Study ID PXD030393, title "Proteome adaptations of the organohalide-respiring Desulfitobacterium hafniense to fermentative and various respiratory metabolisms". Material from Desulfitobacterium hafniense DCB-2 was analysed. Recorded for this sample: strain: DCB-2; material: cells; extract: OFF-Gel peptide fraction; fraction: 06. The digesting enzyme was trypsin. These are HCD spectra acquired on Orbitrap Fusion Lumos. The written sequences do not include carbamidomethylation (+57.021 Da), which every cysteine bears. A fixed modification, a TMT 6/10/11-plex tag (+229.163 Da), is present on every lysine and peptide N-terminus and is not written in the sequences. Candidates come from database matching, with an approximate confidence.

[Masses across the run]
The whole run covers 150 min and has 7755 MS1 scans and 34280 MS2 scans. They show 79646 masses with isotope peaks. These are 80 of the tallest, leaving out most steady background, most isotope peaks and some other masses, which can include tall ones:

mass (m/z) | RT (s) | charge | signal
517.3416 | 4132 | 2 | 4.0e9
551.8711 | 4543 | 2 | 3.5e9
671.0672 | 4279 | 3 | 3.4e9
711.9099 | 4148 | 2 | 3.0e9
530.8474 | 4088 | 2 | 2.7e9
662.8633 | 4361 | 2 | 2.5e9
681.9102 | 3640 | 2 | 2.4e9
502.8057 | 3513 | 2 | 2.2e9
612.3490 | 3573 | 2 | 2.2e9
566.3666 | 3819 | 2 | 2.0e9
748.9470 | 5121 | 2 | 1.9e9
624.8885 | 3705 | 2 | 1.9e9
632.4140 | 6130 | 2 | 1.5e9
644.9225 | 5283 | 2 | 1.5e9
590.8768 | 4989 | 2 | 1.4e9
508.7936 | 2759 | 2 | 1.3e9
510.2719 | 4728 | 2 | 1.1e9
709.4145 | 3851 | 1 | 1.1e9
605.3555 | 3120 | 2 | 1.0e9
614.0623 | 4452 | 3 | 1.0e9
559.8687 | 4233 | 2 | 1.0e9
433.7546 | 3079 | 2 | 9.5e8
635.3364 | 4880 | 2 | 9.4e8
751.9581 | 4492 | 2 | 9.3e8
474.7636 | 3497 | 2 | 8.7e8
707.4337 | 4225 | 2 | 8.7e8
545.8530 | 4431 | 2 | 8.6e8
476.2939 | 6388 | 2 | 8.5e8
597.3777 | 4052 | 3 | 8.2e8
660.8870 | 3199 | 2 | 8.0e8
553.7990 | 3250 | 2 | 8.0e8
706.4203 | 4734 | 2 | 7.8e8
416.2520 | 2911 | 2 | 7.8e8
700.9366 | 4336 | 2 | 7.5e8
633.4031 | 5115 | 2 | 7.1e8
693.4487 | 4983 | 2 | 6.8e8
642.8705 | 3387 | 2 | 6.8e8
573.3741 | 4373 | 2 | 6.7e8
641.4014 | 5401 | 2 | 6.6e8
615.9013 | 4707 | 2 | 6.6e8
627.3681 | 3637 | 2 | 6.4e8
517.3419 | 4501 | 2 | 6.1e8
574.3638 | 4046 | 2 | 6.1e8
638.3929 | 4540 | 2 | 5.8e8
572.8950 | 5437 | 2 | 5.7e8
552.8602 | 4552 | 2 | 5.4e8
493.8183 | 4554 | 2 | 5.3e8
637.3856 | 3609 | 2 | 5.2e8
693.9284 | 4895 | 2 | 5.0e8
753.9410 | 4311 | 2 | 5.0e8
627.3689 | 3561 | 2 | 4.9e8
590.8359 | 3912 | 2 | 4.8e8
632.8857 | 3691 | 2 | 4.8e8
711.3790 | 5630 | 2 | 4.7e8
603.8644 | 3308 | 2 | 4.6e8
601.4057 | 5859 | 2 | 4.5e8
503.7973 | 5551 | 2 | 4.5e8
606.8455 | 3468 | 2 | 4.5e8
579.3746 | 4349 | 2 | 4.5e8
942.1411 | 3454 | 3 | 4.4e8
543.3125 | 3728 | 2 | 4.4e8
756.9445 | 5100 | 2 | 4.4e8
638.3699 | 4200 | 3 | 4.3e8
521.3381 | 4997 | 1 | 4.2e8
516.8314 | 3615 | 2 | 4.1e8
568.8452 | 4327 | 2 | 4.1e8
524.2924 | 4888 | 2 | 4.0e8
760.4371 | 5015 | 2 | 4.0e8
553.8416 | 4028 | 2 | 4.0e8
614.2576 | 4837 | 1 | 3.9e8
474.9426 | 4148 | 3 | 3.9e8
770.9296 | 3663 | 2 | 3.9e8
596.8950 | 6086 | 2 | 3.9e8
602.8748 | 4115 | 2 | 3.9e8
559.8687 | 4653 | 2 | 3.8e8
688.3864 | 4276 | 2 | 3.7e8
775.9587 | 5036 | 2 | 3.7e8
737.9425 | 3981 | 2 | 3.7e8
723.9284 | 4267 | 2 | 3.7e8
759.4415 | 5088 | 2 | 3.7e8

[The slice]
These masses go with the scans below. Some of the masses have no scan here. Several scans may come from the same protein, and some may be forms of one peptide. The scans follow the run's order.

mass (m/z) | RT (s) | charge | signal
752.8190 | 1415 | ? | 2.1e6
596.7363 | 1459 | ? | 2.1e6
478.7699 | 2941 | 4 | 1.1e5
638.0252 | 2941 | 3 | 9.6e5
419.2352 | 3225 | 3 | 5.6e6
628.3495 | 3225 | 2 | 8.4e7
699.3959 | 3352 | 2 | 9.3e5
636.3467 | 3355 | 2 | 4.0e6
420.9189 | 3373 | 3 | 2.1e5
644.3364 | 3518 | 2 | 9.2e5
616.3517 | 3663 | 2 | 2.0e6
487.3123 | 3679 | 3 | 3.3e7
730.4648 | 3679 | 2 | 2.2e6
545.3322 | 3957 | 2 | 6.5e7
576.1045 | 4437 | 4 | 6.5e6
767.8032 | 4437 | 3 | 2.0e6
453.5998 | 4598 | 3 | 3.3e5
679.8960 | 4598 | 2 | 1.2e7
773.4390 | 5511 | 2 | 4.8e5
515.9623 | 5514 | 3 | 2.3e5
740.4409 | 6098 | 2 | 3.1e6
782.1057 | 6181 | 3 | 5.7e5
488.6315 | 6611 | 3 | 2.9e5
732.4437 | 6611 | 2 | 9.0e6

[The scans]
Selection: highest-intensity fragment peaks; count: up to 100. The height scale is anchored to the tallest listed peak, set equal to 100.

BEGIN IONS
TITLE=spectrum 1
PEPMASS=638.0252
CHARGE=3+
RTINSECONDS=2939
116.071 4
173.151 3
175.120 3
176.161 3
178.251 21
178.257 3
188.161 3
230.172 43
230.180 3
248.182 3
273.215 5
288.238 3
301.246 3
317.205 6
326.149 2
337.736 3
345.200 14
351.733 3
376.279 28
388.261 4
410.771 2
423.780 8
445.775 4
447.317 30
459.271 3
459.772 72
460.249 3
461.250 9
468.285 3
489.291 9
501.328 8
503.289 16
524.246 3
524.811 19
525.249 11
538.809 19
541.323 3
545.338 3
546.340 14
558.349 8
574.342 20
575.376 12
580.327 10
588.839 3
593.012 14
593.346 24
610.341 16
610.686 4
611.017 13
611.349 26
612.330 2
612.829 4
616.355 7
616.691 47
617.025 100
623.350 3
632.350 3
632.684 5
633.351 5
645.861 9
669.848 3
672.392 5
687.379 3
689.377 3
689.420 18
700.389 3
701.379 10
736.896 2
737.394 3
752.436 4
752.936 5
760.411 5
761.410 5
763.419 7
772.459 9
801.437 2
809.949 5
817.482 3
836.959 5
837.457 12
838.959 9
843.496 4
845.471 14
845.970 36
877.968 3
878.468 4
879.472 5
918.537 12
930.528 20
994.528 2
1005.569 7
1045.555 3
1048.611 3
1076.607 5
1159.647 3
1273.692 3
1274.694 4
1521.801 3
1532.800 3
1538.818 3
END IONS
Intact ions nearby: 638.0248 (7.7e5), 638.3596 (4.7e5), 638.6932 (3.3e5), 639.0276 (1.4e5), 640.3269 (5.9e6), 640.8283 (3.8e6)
Possible peptides: {"DKTDSAM[Oxidation]NQAK": "almost certain, 99%"}
From: Macrolide export ATP-binding/permease protein MacB (Dhaf_1552, B8FP77)
Peak assignments: 617.025 = parent-64^3+ isotope, 459.772 = b4^2+, 616.691 = parent-64^3+, 230.172 = cleaved tag, 447.317 = y2, 376.279 = y1, 930.528 = y7-64, 574.342 = KTD internal, 538.809 = b6^2+, 689.420 = y4, 503.289 = b5^2+, 345.200 = b1, 575.376 = y3, 918.537 = b4, 772.459 = y5-64, 558.349 = y3-17, 1005.569 = b5, 317.205 = a1, 1076.607 = b6, 672.392 = y4-17, 632.684 = parent-17^3+ isotope, 1274.694 = b8-64 isotope, 843.496 = y6-64, 612.829 = b7^2+ isotope, 1273.692 = b8-64, 1045.555 = y8-64, 632.350 = parent-17^3+, 1159.647 = b7-64, 351.733 = b2^2+, 1048.611 = a6, 994.528 = y7, 612.330 = b7^2+

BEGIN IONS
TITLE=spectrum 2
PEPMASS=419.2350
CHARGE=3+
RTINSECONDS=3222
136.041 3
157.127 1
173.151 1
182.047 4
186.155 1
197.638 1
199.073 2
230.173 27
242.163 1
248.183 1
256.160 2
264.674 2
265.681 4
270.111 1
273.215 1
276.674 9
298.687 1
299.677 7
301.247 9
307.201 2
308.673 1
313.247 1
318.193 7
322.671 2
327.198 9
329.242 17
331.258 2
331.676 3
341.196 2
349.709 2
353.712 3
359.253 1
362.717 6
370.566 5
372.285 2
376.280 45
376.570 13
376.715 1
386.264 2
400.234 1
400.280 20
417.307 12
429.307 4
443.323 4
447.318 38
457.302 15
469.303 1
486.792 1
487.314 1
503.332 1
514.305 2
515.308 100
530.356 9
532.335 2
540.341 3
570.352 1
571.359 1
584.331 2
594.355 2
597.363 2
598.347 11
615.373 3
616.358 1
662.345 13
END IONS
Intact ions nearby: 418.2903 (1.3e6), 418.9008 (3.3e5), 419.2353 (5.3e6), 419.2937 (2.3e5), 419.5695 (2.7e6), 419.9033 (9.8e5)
Possible peptides: {"VADM[Oxidation]M[Oxidation]AK": "almost certain, 99%"}
From: nitrite reductase (cytochrome; ammonia-forming) (Dhaf_4234, B8FUH1)
Peak assignments: 515.308 = b3, 376.280 = y1, 447.318 = y2, 230.173 = cleaved tag, 400.280 = b2, 329.242 = b1, 662.345 = b4, 598.347 = b4-64, 301.247 = a1, 530.356 = y3-64, 429.307 = y2-18, 372.285 = a2, 594.355 = y3, 359.253 = y1-17, 487.314 = a3

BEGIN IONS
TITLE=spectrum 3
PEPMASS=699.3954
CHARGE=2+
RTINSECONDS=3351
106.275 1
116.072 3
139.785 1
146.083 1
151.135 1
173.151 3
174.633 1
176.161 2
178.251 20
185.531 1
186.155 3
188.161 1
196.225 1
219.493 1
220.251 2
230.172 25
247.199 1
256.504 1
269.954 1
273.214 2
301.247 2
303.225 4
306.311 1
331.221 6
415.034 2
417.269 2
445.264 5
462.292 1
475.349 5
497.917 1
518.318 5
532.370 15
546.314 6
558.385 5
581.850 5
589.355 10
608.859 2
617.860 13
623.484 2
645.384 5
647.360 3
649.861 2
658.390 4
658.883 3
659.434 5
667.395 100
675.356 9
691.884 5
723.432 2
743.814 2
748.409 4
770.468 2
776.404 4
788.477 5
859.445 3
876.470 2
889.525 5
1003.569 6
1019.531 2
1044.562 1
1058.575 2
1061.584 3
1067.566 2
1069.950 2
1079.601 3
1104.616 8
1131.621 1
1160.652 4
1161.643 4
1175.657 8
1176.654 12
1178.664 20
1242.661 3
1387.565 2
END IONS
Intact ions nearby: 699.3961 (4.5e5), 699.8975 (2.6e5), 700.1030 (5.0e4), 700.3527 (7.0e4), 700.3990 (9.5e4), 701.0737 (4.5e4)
Possible peptides: {"TNTETM[Oxidation]KV": "more likely than not, 80%"}
From: nitrite reductase (cytochrome; ammonia-forming) (Dhaf_4234, B8FUH1), if the peptide is right
Peak assignments: 667.395 = parent-64^2+, 230.172 = cleaved tag, 675.356 = b4, 546.314 = b3, 1003.569 = y7-64, 331.221 = b1, 889.525 = y6-64, 475.349 = y2, 558.385 = y3-64, 788.477 = y5-64, 518.318 = a3, 659.434 = y4-64, 445.264 = b2, 776.404 = b5, 748.409 = a5, 303.225 = a1, 859.445 = b6-64, 647.360 = a4, 417.269 = a2, 723.432 = y4, 1067.566 = y7

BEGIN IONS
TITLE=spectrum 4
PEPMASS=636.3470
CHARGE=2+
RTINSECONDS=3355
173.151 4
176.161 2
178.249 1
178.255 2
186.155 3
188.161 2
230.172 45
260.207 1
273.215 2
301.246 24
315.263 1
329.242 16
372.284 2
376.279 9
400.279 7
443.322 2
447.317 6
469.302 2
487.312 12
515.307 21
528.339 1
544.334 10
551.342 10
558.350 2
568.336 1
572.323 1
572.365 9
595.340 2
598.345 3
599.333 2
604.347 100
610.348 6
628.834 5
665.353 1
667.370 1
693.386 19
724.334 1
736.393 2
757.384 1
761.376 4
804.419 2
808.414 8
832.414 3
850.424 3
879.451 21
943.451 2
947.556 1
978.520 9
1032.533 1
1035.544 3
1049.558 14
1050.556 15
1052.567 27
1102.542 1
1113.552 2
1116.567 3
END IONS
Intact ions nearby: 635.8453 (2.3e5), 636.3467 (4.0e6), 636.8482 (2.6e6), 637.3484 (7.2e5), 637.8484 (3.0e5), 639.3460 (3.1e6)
Against scan 2, this peptide measures about 16.00 Da heavier. Shared peaks include that scan's b1, b2, b3, y1 and y2. Shifted by that mass: that scan's y3 to 610.348.
Possible peptides: {"VADM[Oxidation]M[Dioxidation]AK": "highly likely, 90%"}
From: nitrite reductase (cytochrome; ammonia-forming) (Dhaf_4234, B8FUH1)
Peak assignments: 604.347 = parent-64^2+, 230.172 = cleaved tag, 301.246 = a1, 879.451 = y6-64, 515.307 = b3, 693.386 = y4-64, 329.242 = b1, 487.312 = a3, 376.279 = y1, 808.414 = y5-64, 400.279 = b2, 447.317 = y2, 610.348 = y3, 761.376 = b5-64, 832.414 = b6-64, 598.345 = b4-64, 372.284 = a2, 943.451 = y6, 757.384 = y4

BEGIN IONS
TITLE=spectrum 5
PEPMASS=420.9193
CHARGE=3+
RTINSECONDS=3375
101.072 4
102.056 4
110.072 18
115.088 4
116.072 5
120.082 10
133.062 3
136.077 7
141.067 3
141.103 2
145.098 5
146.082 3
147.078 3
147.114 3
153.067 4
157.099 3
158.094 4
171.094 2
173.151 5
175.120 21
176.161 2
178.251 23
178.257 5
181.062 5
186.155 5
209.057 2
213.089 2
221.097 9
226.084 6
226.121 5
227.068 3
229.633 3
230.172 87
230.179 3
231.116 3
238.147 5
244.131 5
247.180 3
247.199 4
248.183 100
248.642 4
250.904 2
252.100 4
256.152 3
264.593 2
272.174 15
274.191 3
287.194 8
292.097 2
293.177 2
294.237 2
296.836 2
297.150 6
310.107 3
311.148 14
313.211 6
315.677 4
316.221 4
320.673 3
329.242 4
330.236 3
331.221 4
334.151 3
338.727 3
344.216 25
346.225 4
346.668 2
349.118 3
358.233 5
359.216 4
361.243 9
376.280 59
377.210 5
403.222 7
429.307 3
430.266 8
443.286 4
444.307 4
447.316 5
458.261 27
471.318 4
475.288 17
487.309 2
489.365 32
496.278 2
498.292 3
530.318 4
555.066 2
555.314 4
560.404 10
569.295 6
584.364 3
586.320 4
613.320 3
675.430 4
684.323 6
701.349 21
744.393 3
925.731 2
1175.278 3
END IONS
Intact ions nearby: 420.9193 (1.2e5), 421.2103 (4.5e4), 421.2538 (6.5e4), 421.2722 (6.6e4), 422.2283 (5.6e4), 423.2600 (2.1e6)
Possible peptides: {"GGNQDALK": "almost certain, 99%"}
From: nitrite reductase (cytochrome; ammonia-forming) (Dhaf_4234, B8FUH1)
Peak assignments: 230.172 = cleaved tag, 376.280 = y1, 489.365 = y2, 458.261 = b3, 344.216 = b2, 701.349 = b5, 560.404 = y3, 430.266 = a3, 287.194 = b1, 569.295 = b4-17, 684.323 = b5-17, 316.221 = a2, 101.072 = Imm-Q, 675.430 = y4, 586.320 = b4

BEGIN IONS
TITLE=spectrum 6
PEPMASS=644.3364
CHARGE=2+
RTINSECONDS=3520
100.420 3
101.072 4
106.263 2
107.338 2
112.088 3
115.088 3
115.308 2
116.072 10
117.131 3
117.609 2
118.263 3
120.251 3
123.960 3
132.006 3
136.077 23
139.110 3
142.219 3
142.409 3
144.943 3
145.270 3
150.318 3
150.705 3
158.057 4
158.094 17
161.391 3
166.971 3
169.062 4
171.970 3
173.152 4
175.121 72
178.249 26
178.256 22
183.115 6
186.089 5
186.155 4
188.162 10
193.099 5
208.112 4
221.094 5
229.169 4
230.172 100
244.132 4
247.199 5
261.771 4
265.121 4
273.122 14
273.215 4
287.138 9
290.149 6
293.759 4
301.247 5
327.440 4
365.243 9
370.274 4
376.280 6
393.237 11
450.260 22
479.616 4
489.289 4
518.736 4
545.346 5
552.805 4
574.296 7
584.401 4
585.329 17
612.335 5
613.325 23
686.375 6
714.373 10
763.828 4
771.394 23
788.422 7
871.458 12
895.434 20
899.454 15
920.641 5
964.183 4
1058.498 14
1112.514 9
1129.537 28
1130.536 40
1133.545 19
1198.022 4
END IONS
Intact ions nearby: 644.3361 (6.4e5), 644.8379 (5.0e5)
Possible peptides: {"YGYTGQVDR": "almost certain, 99%"}
From: Type III pantothenate kinase (coaX, B8FZE5)
Peak assignments: 230.172 = cleaved tag, 175.121 = y1, 771.394 = b5, 613.325 = b3, 136.077 = Imm-Y, 450.260 = b2, 895.434 = y8, 158.094 = y1-17, 585.329 = a3, 899.454 = b6, 273.122 = y2-17, 871.458 = a6, 393.237 = b1, 714.373 = b4, 287.138 = TGQ internal, 365.243 = a1, 574.296 = y5, 686.375 = a4, 290.149 = y2, 101.072 = Imm-Q, 112.088 = Imm-R-17

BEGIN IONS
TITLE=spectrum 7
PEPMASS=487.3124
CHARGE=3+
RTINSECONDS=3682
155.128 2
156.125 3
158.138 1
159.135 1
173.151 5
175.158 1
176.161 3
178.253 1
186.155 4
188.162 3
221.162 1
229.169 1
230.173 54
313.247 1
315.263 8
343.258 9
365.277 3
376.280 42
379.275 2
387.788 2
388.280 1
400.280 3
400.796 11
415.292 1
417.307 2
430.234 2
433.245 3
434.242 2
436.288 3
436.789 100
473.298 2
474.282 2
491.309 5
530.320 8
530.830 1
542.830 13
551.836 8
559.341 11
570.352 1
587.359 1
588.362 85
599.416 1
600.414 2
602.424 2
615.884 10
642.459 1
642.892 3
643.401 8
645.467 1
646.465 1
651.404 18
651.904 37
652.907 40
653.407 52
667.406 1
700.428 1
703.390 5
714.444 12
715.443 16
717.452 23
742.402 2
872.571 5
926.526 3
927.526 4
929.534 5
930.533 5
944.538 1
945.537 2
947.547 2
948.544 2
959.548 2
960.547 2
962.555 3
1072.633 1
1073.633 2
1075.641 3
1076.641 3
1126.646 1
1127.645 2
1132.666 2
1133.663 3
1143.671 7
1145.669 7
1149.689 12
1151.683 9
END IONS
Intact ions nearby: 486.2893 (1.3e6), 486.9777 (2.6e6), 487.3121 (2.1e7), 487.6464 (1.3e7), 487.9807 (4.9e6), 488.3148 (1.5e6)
Possible peptides: {"LGKDPDK": "almost certain, 99%"}
From: nitrite reductase (cytochrome; ammonia-forming) (Dhaf_4234, B8FUH1)
Peak assignments: 436.789 = b4^2+, 588.362 = y3, 230.173 = cleaved tag, 376.280 = y1, 542.830 = b6^2+, 559.341 = y6^2+, 343.258 = b1, 530.320 = GKD internal, 315.263 = a1, 872.571 = b4, 703.390 = y4, 491.309 = y2, 400.280 = b2, 379.275 = b3^2+, 474.282 = y2-17, 473.298 = y2-18, 530.830 = y5^2+, 570.352 = y3-18

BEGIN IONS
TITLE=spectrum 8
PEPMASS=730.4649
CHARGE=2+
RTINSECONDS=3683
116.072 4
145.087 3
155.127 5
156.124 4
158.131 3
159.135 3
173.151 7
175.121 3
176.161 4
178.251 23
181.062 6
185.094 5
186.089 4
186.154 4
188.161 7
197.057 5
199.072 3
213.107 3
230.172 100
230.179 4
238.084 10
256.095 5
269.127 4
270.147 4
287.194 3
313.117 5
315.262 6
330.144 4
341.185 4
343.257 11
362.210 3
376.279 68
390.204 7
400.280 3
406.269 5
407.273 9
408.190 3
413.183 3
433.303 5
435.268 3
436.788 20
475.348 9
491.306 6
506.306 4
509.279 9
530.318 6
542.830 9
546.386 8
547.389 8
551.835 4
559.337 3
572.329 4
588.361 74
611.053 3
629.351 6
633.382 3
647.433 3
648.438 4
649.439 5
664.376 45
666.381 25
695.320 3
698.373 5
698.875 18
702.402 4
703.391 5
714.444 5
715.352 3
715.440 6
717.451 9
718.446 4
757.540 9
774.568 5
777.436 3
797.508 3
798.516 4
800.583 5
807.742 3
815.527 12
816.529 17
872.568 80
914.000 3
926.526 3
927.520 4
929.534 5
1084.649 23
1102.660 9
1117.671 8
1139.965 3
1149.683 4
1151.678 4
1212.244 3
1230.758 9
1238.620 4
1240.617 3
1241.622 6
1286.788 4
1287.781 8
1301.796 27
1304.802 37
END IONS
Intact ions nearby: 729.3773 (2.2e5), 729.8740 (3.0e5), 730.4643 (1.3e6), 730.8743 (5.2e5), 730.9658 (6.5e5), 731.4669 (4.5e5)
The same neutral mass as scan 7, at another charge and at about the same time. The peaks in common include scan 7's b4, b4^2+, b6^2+, y1, y2, y3, y4 and y6^2+.
Possible peptides: {"LGKDPDK": "highly likely, 95%"}
From: nitrite reductase (cytochrome; ammonia-forming) (Dhaf_4234, B8FUH1)
Peak assignments: 230.172 = cleaved tag, 872.568 = b4, 588.361 = y3, 376.279 = y1, 1084.649 = b6, 436.788 = b4^2+, 343.257 = b1, 757.540 = b3, 542.830 = b6^2+, 1117.671 = y6, 315.262 = a1, 530.318 = GKD internal, 491.306 = y2, 703.391 = y4, 559.337 = y6^2+, 400.280 = b2

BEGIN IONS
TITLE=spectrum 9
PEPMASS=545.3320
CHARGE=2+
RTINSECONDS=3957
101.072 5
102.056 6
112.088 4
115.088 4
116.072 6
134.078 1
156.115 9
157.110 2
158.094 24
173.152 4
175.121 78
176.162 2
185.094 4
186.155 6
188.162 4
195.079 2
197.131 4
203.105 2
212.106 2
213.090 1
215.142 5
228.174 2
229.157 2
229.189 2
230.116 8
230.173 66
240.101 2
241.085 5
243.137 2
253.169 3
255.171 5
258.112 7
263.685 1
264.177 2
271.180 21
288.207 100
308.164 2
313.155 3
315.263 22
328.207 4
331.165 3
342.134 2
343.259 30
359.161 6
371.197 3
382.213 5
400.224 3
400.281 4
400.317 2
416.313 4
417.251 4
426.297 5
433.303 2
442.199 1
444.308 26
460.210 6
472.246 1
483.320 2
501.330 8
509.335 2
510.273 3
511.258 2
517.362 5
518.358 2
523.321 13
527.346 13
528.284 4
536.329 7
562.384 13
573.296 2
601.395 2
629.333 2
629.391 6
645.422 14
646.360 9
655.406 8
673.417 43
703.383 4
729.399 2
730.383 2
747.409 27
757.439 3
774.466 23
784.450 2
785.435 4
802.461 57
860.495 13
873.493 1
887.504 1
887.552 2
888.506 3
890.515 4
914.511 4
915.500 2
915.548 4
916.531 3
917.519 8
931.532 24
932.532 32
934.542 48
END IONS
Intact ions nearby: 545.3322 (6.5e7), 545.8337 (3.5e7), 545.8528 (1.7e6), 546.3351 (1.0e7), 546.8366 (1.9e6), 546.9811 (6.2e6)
Possible peptides: {"LTTQELR": "about even, 55%"}
From: nitrite reductase (cytochrome; ammonia-forming) (Dhaf_4234, B8FUH1), if the peptide is right
Peak assignments: 288.207 = y2, 175.121 = y1, 230.173 = cleaved tag, 802.461 = b5, 673.417 = b4, 343.259 = b1, 747.409 = y6, 444.308 = b2, 158.094 = y1-17, 774.466 = a5, 315.263 = a1, 271.180 = y2-17, 645.422 = a4, 527.346 = b3-18, 646.360 = y5, 230.116 = TQ internal, 655.406 = b4-18, 258.112 = QE internal, 536.329 = parent-18^2+, 359.161 = TQE internal, 102.056 = Imm-E, 460.210 = TTQE internal, 517.362 = a3, 215.142 = EL-28 internal, 426.297 = b2-18, 101.072 = Imm-Q, 785.435 = b5-17, 112.088 = Imm-R-17, 417.251 = y3, 185.094 = TT-18 internal, 528.284 = y4-17, 416.313 = a2, 915.548 = b6, 400.224 = y3-17, 313.155 = TTQ-18 internal, 331.165 = TTQ internal, 371.197 = QEL internal, 157.110 = y1-18, 240.101 = QE-18 internal, 212.106 = TQ-18 internal, 784.450 = b5-18, 203.105 = TT internal, 629.333 = y5-17, 887.552 = a6, 730.383 = y6-17, 243.137 = EL internal, 729.399 = y6-18, 472.246 = TQEL internal

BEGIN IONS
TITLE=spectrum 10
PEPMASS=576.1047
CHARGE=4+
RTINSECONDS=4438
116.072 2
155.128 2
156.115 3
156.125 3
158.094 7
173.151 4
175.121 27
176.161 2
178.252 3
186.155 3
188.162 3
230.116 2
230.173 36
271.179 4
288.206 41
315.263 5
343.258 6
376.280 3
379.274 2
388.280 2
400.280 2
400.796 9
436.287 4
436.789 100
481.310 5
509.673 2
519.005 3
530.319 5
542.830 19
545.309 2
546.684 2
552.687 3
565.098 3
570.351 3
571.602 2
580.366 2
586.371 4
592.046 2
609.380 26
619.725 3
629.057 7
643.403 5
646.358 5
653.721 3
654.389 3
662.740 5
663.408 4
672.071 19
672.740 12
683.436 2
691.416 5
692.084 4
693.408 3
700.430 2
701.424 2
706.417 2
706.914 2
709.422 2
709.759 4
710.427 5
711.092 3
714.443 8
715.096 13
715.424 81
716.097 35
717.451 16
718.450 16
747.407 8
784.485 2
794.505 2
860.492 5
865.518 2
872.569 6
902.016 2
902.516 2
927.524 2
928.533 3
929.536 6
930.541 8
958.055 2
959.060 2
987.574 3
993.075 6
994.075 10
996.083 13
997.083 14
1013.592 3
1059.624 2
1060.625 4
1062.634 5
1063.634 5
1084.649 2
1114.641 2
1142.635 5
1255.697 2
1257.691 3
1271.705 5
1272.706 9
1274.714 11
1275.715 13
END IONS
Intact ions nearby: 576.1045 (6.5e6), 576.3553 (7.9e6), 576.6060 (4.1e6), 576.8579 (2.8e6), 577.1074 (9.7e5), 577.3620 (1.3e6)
Relative to scan 7, this peptide measures about 841.47 Da heavier. Shared peaks include that scan's b1, b2, b3^2+, b4, b4^2+ and b6^2+.
Possible peptides: {"LGKDPDKLTTQELR": "almost certain, 99%"}
From: nitrite reductase (cytochrome; ammonia-forming) (Dhaf_4234, B8FUH1)
Peak assignments: 436.789 = b4^2+, 715.424 = y10^2+, 288.206 = y2, 230.173 = cleaved tag, 175.121 = y1, 609.380 = y8^2+, 542.830 = b6^2+, 672.071 = b12^3+, 747.407 = y6, 629.057 = b11^3+, 158.094 = y1-17, 872.569 = b4, 343.258 = b1, 860.492 = y7, 481.310 = b7^3+, 530.319 = GKD internal, 646.358 = y5, 315.263 = a1, 271.179 = y2-17, 586.371 = b10^3+, 653.721 = y13^3+, 552.687 = b9^3+, 570.351 = KDP internal, 519.005 = b8^3+, 683.436 = PDKL internal, 230.116 = TQ internal, 571.602 = parent-18^4+, 545.309 = y4, 379.274 = b3^2+, 706.914 = y10-17^2+, 784.485 = PDKLT internal, 706.417 = y10-18^2+, 1084.649 = b6, 400.280 = b2

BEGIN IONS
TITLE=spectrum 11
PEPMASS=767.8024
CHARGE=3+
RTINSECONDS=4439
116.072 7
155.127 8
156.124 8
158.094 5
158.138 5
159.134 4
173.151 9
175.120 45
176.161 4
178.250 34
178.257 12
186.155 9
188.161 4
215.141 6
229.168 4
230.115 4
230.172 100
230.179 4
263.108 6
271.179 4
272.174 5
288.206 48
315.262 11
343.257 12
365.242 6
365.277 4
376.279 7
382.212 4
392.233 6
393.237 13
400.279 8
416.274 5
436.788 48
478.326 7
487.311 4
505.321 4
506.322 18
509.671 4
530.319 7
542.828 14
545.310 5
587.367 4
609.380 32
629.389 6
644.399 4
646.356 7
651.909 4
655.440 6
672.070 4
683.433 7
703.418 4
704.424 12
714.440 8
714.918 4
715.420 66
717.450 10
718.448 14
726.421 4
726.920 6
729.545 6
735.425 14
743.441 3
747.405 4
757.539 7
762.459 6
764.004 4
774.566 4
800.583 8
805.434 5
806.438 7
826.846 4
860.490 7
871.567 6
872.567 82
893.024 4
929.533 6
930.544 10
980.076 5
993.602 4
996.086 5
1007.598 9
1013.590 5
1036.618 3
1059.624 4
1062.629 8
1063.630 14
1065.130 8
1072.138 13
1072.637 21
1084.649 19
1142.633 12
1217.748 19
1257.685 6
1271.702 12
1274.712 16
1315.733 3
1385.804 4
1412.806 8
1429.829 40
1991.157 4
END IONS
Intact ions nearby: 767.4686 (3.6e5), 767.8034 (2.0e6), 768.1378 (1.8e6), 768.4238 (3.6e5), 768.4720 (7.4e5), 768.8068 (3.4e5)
Same neutral mass as scan 10, at another charge and at about the same time. The peaks in common include that scan's y1, y2, y4, y5, y6, y7, y8^2+ and y10^2+.
Possible peptides: {"LGKDPDKLTTQELR": "almost certain, 99%"}
From: nitrite reductase (cytochrome; ammonia-forming) (Dhaf_4234, B8FUH1)
Peak assignments: 230.172 = cleaved tag, 872.567 = b4, 715.420 = y10^2+, 436.788 = b4^2+, 288.206 = y2, 175.120 = y1, 1429.829 = y10, 609.380 = y8^2+, 1217.748 = y8, 1084.649 = b6, 542.828 = b6^2+, 343.257 = b1, 315.262 = a1, 1007.598 = b12^2+, 1412.806 = y10-17, 400.279 = b2, 757.539 = b3, 860.490 = y7, 683.433 = PDKL internal, 530.319 = GKD internal, 646.356 = y5, 729.545 = a3, 215.141 = LT internal, 158.094 = y1-17, 980.076 = y13^2+, 545.310 = y4, 747.405 = y6, 271.179 = y2-17, 230.115 = TQ internal

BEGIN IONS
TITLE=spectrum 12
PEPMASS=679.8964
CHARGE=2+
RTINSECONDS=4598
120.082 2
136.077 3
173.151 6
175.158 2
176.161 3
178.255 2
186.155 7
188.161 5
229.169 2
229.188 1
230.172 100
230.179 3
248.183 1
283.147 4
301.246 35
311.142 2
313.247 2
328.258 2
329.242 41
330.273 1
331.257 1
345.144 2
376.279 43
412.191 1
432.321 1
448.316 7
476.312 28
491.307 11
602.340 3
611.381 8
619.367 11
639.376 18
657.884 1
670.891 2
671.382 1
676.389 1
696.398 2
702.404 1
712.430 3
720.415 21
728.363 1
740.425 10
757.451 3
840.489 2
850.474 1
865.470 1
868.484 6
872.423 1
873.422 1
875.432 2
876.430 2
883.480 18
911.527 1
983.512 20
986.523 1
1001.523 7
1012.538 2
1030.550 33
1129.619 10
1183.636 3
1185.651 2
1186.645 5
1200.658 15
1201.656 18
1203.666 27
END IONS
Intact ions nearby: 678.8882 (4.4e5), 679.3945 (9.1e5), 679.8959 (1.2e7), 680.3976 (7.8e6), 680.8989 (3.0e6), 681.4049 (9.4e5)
Possible peptides: {"VFYTQDK": "almost certain, 99%"}
From: nitrite reductase (cytochrome; ammonia-forming) (Dhaf_4234, B8FUH1)
Peak assignments: 230.172 = cleaved tag, 376.279 = y1, 329.242 = b1, 301.246 = a1, 1030.550 = y6, 476.312 = b2, 720.415 = y4, 983.512 = b6, 639.376 = b3, 883.480 = y5, 619.367 = y3, 491.307 = y2, 740.425 = b4, 611.381 = a3, 448.316 = a2, 868.484 = b5, 283.147 = FY-28 internal, 602.340 = y3-17, 712.430 = a4, 136.077 = Imm-Y, 311.142 = FY internal, 840.489 = a5, 120.082 = Imm-F, 1012.538 = y6-18, 670.891 = parent-18^2+, 345.144 = TQD internal, 850.474 = b5-18, 702.404 = y4-18, 671.382 = parent-17^2+, 412.191 = FYT internal, 865.470 = y5-18

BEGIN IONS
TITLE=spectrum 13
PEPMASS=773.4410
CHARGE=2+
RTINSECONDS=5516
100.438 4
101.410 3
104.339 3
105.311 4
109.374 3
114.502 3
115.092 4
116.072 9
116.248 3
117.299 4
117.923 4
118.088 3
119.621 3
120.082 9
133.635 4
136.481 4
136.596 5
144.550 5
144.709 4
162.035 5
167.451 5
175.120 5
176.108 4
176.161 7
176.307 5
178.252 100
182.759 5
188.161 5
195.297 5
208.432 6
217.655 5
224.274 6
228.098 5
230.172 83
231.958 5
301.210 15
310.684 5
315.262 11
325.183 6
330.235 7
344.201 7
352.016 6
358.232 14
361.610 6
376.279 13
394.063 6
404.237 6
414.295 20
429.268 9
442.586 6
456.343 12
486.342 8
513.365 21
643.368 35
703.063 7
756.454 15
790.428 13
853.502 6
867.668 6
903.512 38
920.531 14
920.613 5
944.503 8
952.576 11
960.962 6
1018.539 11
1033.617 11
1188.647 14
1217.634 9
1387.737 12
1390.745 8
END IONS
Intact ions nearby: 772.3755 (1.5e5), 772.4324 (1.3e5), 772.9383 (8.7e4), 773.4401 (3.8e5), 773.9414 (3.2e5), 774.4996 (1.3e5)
Possible peptides: {"QAVDLPVFASNR": "highly likely, 95%"}
From: NADH:flavin oxidoreductase/NADH oxidase (Dhaf_4536, B8FWN9)
Peak assignments: 230.172 = cleaved tag, 903.512 = y8, 643.368 = b4, 756.454 = b5, 358.232 = b1, 1188.647 = y11, 790.428 = y7, 952.576 = b7, 1018.539 = y9, 429.268 = b2, 120.082 = Imm-F, 330.235 = a1, 344.201 = PVF internal, 853.502 = b6, 175.120 = y1

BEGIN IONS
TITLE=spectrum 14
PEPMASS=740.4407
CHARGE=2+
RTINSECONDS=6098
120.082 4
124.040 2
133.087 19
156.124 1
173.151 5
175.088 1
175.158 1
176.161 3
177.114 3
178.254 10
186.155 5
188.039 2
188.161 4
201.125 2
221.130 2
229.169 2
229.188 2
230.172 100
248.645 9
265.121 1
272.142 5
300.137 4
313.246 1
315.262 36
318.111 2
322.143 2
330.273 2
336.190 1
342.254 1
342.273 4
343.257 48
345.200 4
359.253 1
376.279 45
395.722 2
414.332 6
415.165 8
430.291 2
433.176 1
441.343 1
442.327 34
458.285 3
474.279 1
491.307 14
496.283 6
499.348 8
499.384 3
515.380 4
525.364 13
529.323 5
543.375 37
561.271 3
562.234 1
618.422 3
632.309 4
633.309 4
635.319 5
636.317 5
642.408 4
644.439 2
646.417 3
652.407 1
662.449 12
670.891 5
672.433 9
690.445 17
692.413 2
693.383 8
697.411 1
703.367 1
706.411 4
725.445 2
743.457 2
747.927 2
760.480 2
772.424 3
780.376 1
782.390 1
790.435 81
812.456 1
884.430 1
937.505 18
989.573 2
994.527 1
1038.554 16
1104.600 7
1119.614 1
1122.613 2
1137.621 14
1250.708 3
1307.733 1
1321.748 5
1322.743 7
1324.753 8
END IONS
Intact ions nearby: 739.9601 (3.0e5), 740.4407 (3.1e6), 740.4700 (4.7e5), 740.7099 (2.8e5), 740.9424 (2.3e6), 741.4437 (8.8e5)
Possible peptides: {"IVTFPW[Oxidation]DK": "more likely than not, 75%"}
From: nitrite reductase (cytochrome; ammonia-forming) (Dhaf_4234, B8FUH1), if the peptide is right
Peak assignments: 230.172 = cleaved tag, 790.435 = y4, 343.257 = b1, 376.279 = y1, 543.375 = b3, 315.262 = a1, 442.327 = b2, 937.505 = y5, 690.445 = b4, 1038.554 = y6, 1137.621 = y7, 491.307 = y2, 525.364 = b3-18, 662.449 = a4, 672.433 = b4-18, 693.383 = y3, 415.165 = PW[Oxidation]D internal, 1104.600 = b7, 414.332 = a2, 272.142 = PW[Oxidation]-28 internal, 300.137 = PW[Oxidation] internal, 120.082 = Imm-F, 515.380 = a3, 772.424 = y4-18, 395.722 = y4^2+, 989.573 = b6, 201.125 = VT internal, 318.111 = W[Oxidation]D internal, 562.234 = FPW[Oxidation]D internal, 359.253 = y1-17, 1119.614 = y7-18, 474.279 = y2-17

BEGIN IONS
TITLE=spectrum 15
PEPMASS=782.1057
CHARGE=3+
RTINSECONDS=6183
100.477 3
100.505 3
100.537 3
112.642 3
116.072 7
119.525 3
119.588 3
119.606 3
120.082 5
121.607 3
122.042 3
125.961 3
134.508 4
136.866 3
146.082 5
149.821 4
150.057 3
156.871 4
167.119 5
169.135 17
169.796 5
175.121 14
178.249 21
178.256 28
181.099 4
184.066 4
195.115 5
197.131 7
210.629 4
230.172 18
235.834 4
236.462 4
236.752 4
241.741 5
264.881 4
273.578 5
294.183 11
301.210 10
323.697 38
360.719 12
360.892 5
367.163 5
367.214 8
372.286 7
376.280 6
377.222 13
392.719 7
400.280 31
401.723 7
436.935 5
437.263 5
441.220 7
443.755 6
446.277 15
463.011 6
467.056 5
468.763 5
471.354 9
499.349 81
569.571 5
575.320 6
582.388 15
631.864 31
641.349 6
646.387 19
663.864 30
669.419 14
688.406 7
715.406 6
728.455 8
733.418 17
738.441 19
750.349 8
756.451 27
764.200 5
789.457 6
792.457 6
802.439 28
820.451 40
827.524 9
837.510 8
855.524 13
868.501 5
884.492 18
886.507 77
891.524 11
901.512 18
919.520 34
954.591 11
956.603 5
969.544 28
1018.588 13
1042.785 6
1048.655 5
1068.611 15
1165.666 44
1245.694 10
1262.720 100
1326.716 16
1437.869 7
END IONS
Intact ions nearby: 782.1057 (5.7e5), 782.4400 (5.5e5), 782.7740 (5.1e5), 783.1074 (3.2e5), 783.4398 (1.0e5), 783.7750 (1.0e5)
Possible peptides: {"AVVM[Oxidation]SSVVPPVM[Oxidation]PTLESLAR": "almost certain, 99%"}
From: Type III pantothenate kinase (coaX, B8FZE5)
Peak assignments: 1262.720 = y12-64, 499.349 = b3, 886.507 = y8, 1165.666 = y11-64, 820.451 = b6, 919.520 = b7, 631.864 = y12-64^2+, 400.280 = b2, 663.864 = y12^2+, 802.439 = b6-18, 969.544 = y9-64, 756.451 = b6-64, 646.387 = b4, 230.172 = cleaved tag, 901.512 = b7-18, 733.418 = b5, 1326.716 = y12, 582.388 = b4-64, 1068.611 = y10-64, 446.277 = y4, 669.419 = b5-64, 175.121 = y1, 1018.588 = b8, 855.524 = b7-64, 954.591 = b8-64, 891.524 = a7, 294.183 = VPP internal, 301.210 = b1, 471.354 = a3, 441.220 = PPVM[Oxidation] internal, 372.286 = a2, 688.406 = y6, 575.320 = y5, 792.457 = a6, 789.457 = y7, 715.406 = b5-18, 443.755 = y8^2+, 868.501 = y8-18

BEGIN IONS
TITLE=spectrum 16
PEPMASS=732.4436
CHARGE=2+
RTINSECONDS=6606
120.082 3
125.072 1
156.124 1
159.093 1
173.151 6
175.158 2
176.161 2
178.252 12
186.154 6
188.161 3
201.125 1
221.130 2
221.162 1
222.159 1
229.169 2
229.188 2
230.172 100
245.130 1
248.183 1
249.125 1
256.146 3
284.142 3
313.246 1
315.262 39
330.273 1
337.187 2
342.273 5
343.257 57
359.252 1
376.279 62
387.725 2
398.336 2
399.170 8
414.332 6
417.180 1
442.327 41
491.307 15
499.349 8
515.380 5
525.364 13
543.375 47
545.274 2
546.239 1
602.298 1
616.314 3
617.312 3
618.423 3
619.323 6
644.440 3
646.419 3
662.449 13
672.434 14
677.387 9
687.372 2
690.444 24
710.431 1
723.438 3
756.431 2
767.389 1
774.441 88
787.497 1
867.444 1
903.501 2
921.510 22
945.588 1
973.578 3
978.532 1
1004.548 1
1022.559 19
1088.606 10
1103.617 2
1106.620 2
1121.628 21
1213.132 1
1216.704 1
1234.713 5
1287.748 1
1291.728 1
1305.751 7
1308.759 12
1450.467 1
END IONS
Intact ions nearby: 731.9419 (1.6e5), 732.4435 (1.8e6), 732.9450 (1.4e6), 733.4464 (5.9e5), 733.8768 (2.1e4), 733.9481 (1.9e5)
Possible peptides: {"IVTFPWDK": "almost certain, 99%"}
From: nitrite reductase (cytochrome; ammonia-forming) (Dhaf_4234, B8FUH1)
Peak assignments: 230.172 = cleaved tag, 774.441 = y4, 376.279 = y1, 343.257 = b1, 543.375 = b3, 442.327 = b2, 315.262 = a1, 690.444 = b4, 921.510 = y5, 1121.628 = y7, 1022.559 = y6, 491.307 = y2, 672.434 = b4-18, 525.364 = b3-18, 662.449 = a4, 1088.606 = b7, 677.387 = y3, 399.170 = PWD internal, 414.332 = a2, 515.380 = a3, 256.146 = PW-28 internal, 284.142 = PW internal, 120.082 = Imm-F, 723.438 = parent-18^2+, 973.578 = b6, 221.130 = TF-28 internal, 387.725 = y4^2+, 1103.617 = y7-18, 756.431 = y4-18, 903.501 = y5-18, 201.125 = VT internal, 787.497 = b5, 1004.548 = y6-18, 245.130 = FP internal, 945.588 = a6, 249.125 = TF internal, 359.252 = y1-17, 546.239 = FPWD internal, 159.093 = Imm-W

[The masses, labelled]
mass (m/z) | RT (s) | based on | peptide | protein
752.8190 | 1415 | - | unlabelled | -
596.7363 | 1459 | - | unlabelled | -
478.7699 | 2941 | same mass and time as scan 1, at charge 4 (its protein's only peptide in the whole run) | DKTDSAM[Oxidation]NQAK | Macrolide export ATP-binding/permease protein MacB (B8FP77) (rests on one peptide)
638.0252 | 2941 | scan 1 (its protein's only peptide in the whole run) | DKTDSAM[Oxidation]NQAK | Macrolide export ATP-binding/permease protein MacB (B8FP77) (rests on one peptide)
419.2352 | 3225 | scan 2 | VADM[Oxidation]M[Oxidation]AK | nitrite reductase (cytochrome; ammonia-forming) (B8FUH1)
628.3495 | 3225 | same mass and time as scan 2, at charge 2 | VADM[Oxidation]M[Oxidation]AK | nitrite reductase (cytochrome; ammonia-forming) (B8FUH1)
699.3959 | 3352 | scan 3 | TNTETM[Oxidation]KV (uncertain) | nitrite reductase (cytochrome; ammonia-forming) (B8FUH1), if the peptide is right
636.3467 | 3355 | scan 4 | VADM[Oxidation]M[Dioxidation]AK | nitrite reductase (cytochrome; ammonia-forming) (B8FUH1)
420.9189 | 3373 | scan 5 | GGNQDALK | nitrite reductase (cytochrome; ammonia-forming) (B8FUH1)
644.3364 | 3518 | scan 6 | YGYTGQVDR | coaX
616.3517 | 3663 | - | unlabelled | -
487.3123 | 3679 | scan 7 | LGKDPDK | nitrite reductase (cytochrome; ammonia-forming) (B8FUH1)
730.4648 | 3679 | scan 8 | LGKDPDK | nitrite reductase (cytochrome; ammonia-forming) (B8FUH1)
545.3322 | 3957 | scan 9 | LTTQELR (uncertain) | nitrite reductase (cytochrome; ammonia-forming) (B8FUH1), if the peptide is right
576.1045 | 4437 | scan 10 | LGKDPDKLTTQELR | nitrite reductase (cytochrome; ammonia-forming) (B8FUH1)
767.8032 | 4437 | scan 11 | LGKDPDKLTTQELR | nitrite reductase (cytochrome; ammonia-forming) (B8FUH1)
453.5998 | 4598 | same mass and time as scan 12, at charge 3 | VFYTQDK | nitrite reductase (cytochrome; ammonia-forming) (B8FUH1)
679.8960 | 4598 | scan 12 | VFYTQDK | nitrite reductase (cytochrome; ammonia-forming) (B8FUH1)
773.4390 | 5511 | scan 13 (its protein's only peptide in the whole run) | QAVDLPVFASNR | NADH:flavin oxidoreductase/NADH oxidase (B8FWN9) (rests on one peptide)
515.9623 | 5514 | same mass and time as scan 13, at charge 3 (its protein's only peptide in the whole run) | QAVDLPVFASNR | NADH:flavin oxidoreductase/NADH oxidase (B8FWN9) (rests on one peptide)
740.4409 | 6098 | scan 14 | IVTFPW[Oxidation]DK (uncertain) | nitrite reductase (cytochrome; ammonia-forming) (B8FUH1), if the peptide is right
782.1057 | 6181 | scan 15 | AVVM[Oxidation]SSVVPPVM[Oxidation]PTLESLAR | coaX
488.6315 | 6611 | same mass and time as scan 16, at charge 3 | IVTFPWDK | nitrite reductase (cytochrome; ammonia-forming) (B8FUH1)
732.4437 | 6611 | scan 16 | IVTFPWDK | nitrite reductase (cytochrome; ammonia-forming) (B8FUH1)

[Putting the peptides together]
- Scans 2, 4, 5, 7, 8, 10, 11, 12 and 16: 6 peptides of nitrite reductase (cytochrome; ammonia-forming) (Dhaf_4234, B8FUH1). These scans cover residues 175-188, 207-214, 311-324 and 343-350 of its 434 residues. Scans 3, 9 and 14 may belong here too.
- Scans 6 and 15: 2 peptides of Type III pantothenate kinase (coaX, B8FZE5). These scans cover residues 59-78 and 194-202 of its 258 residues.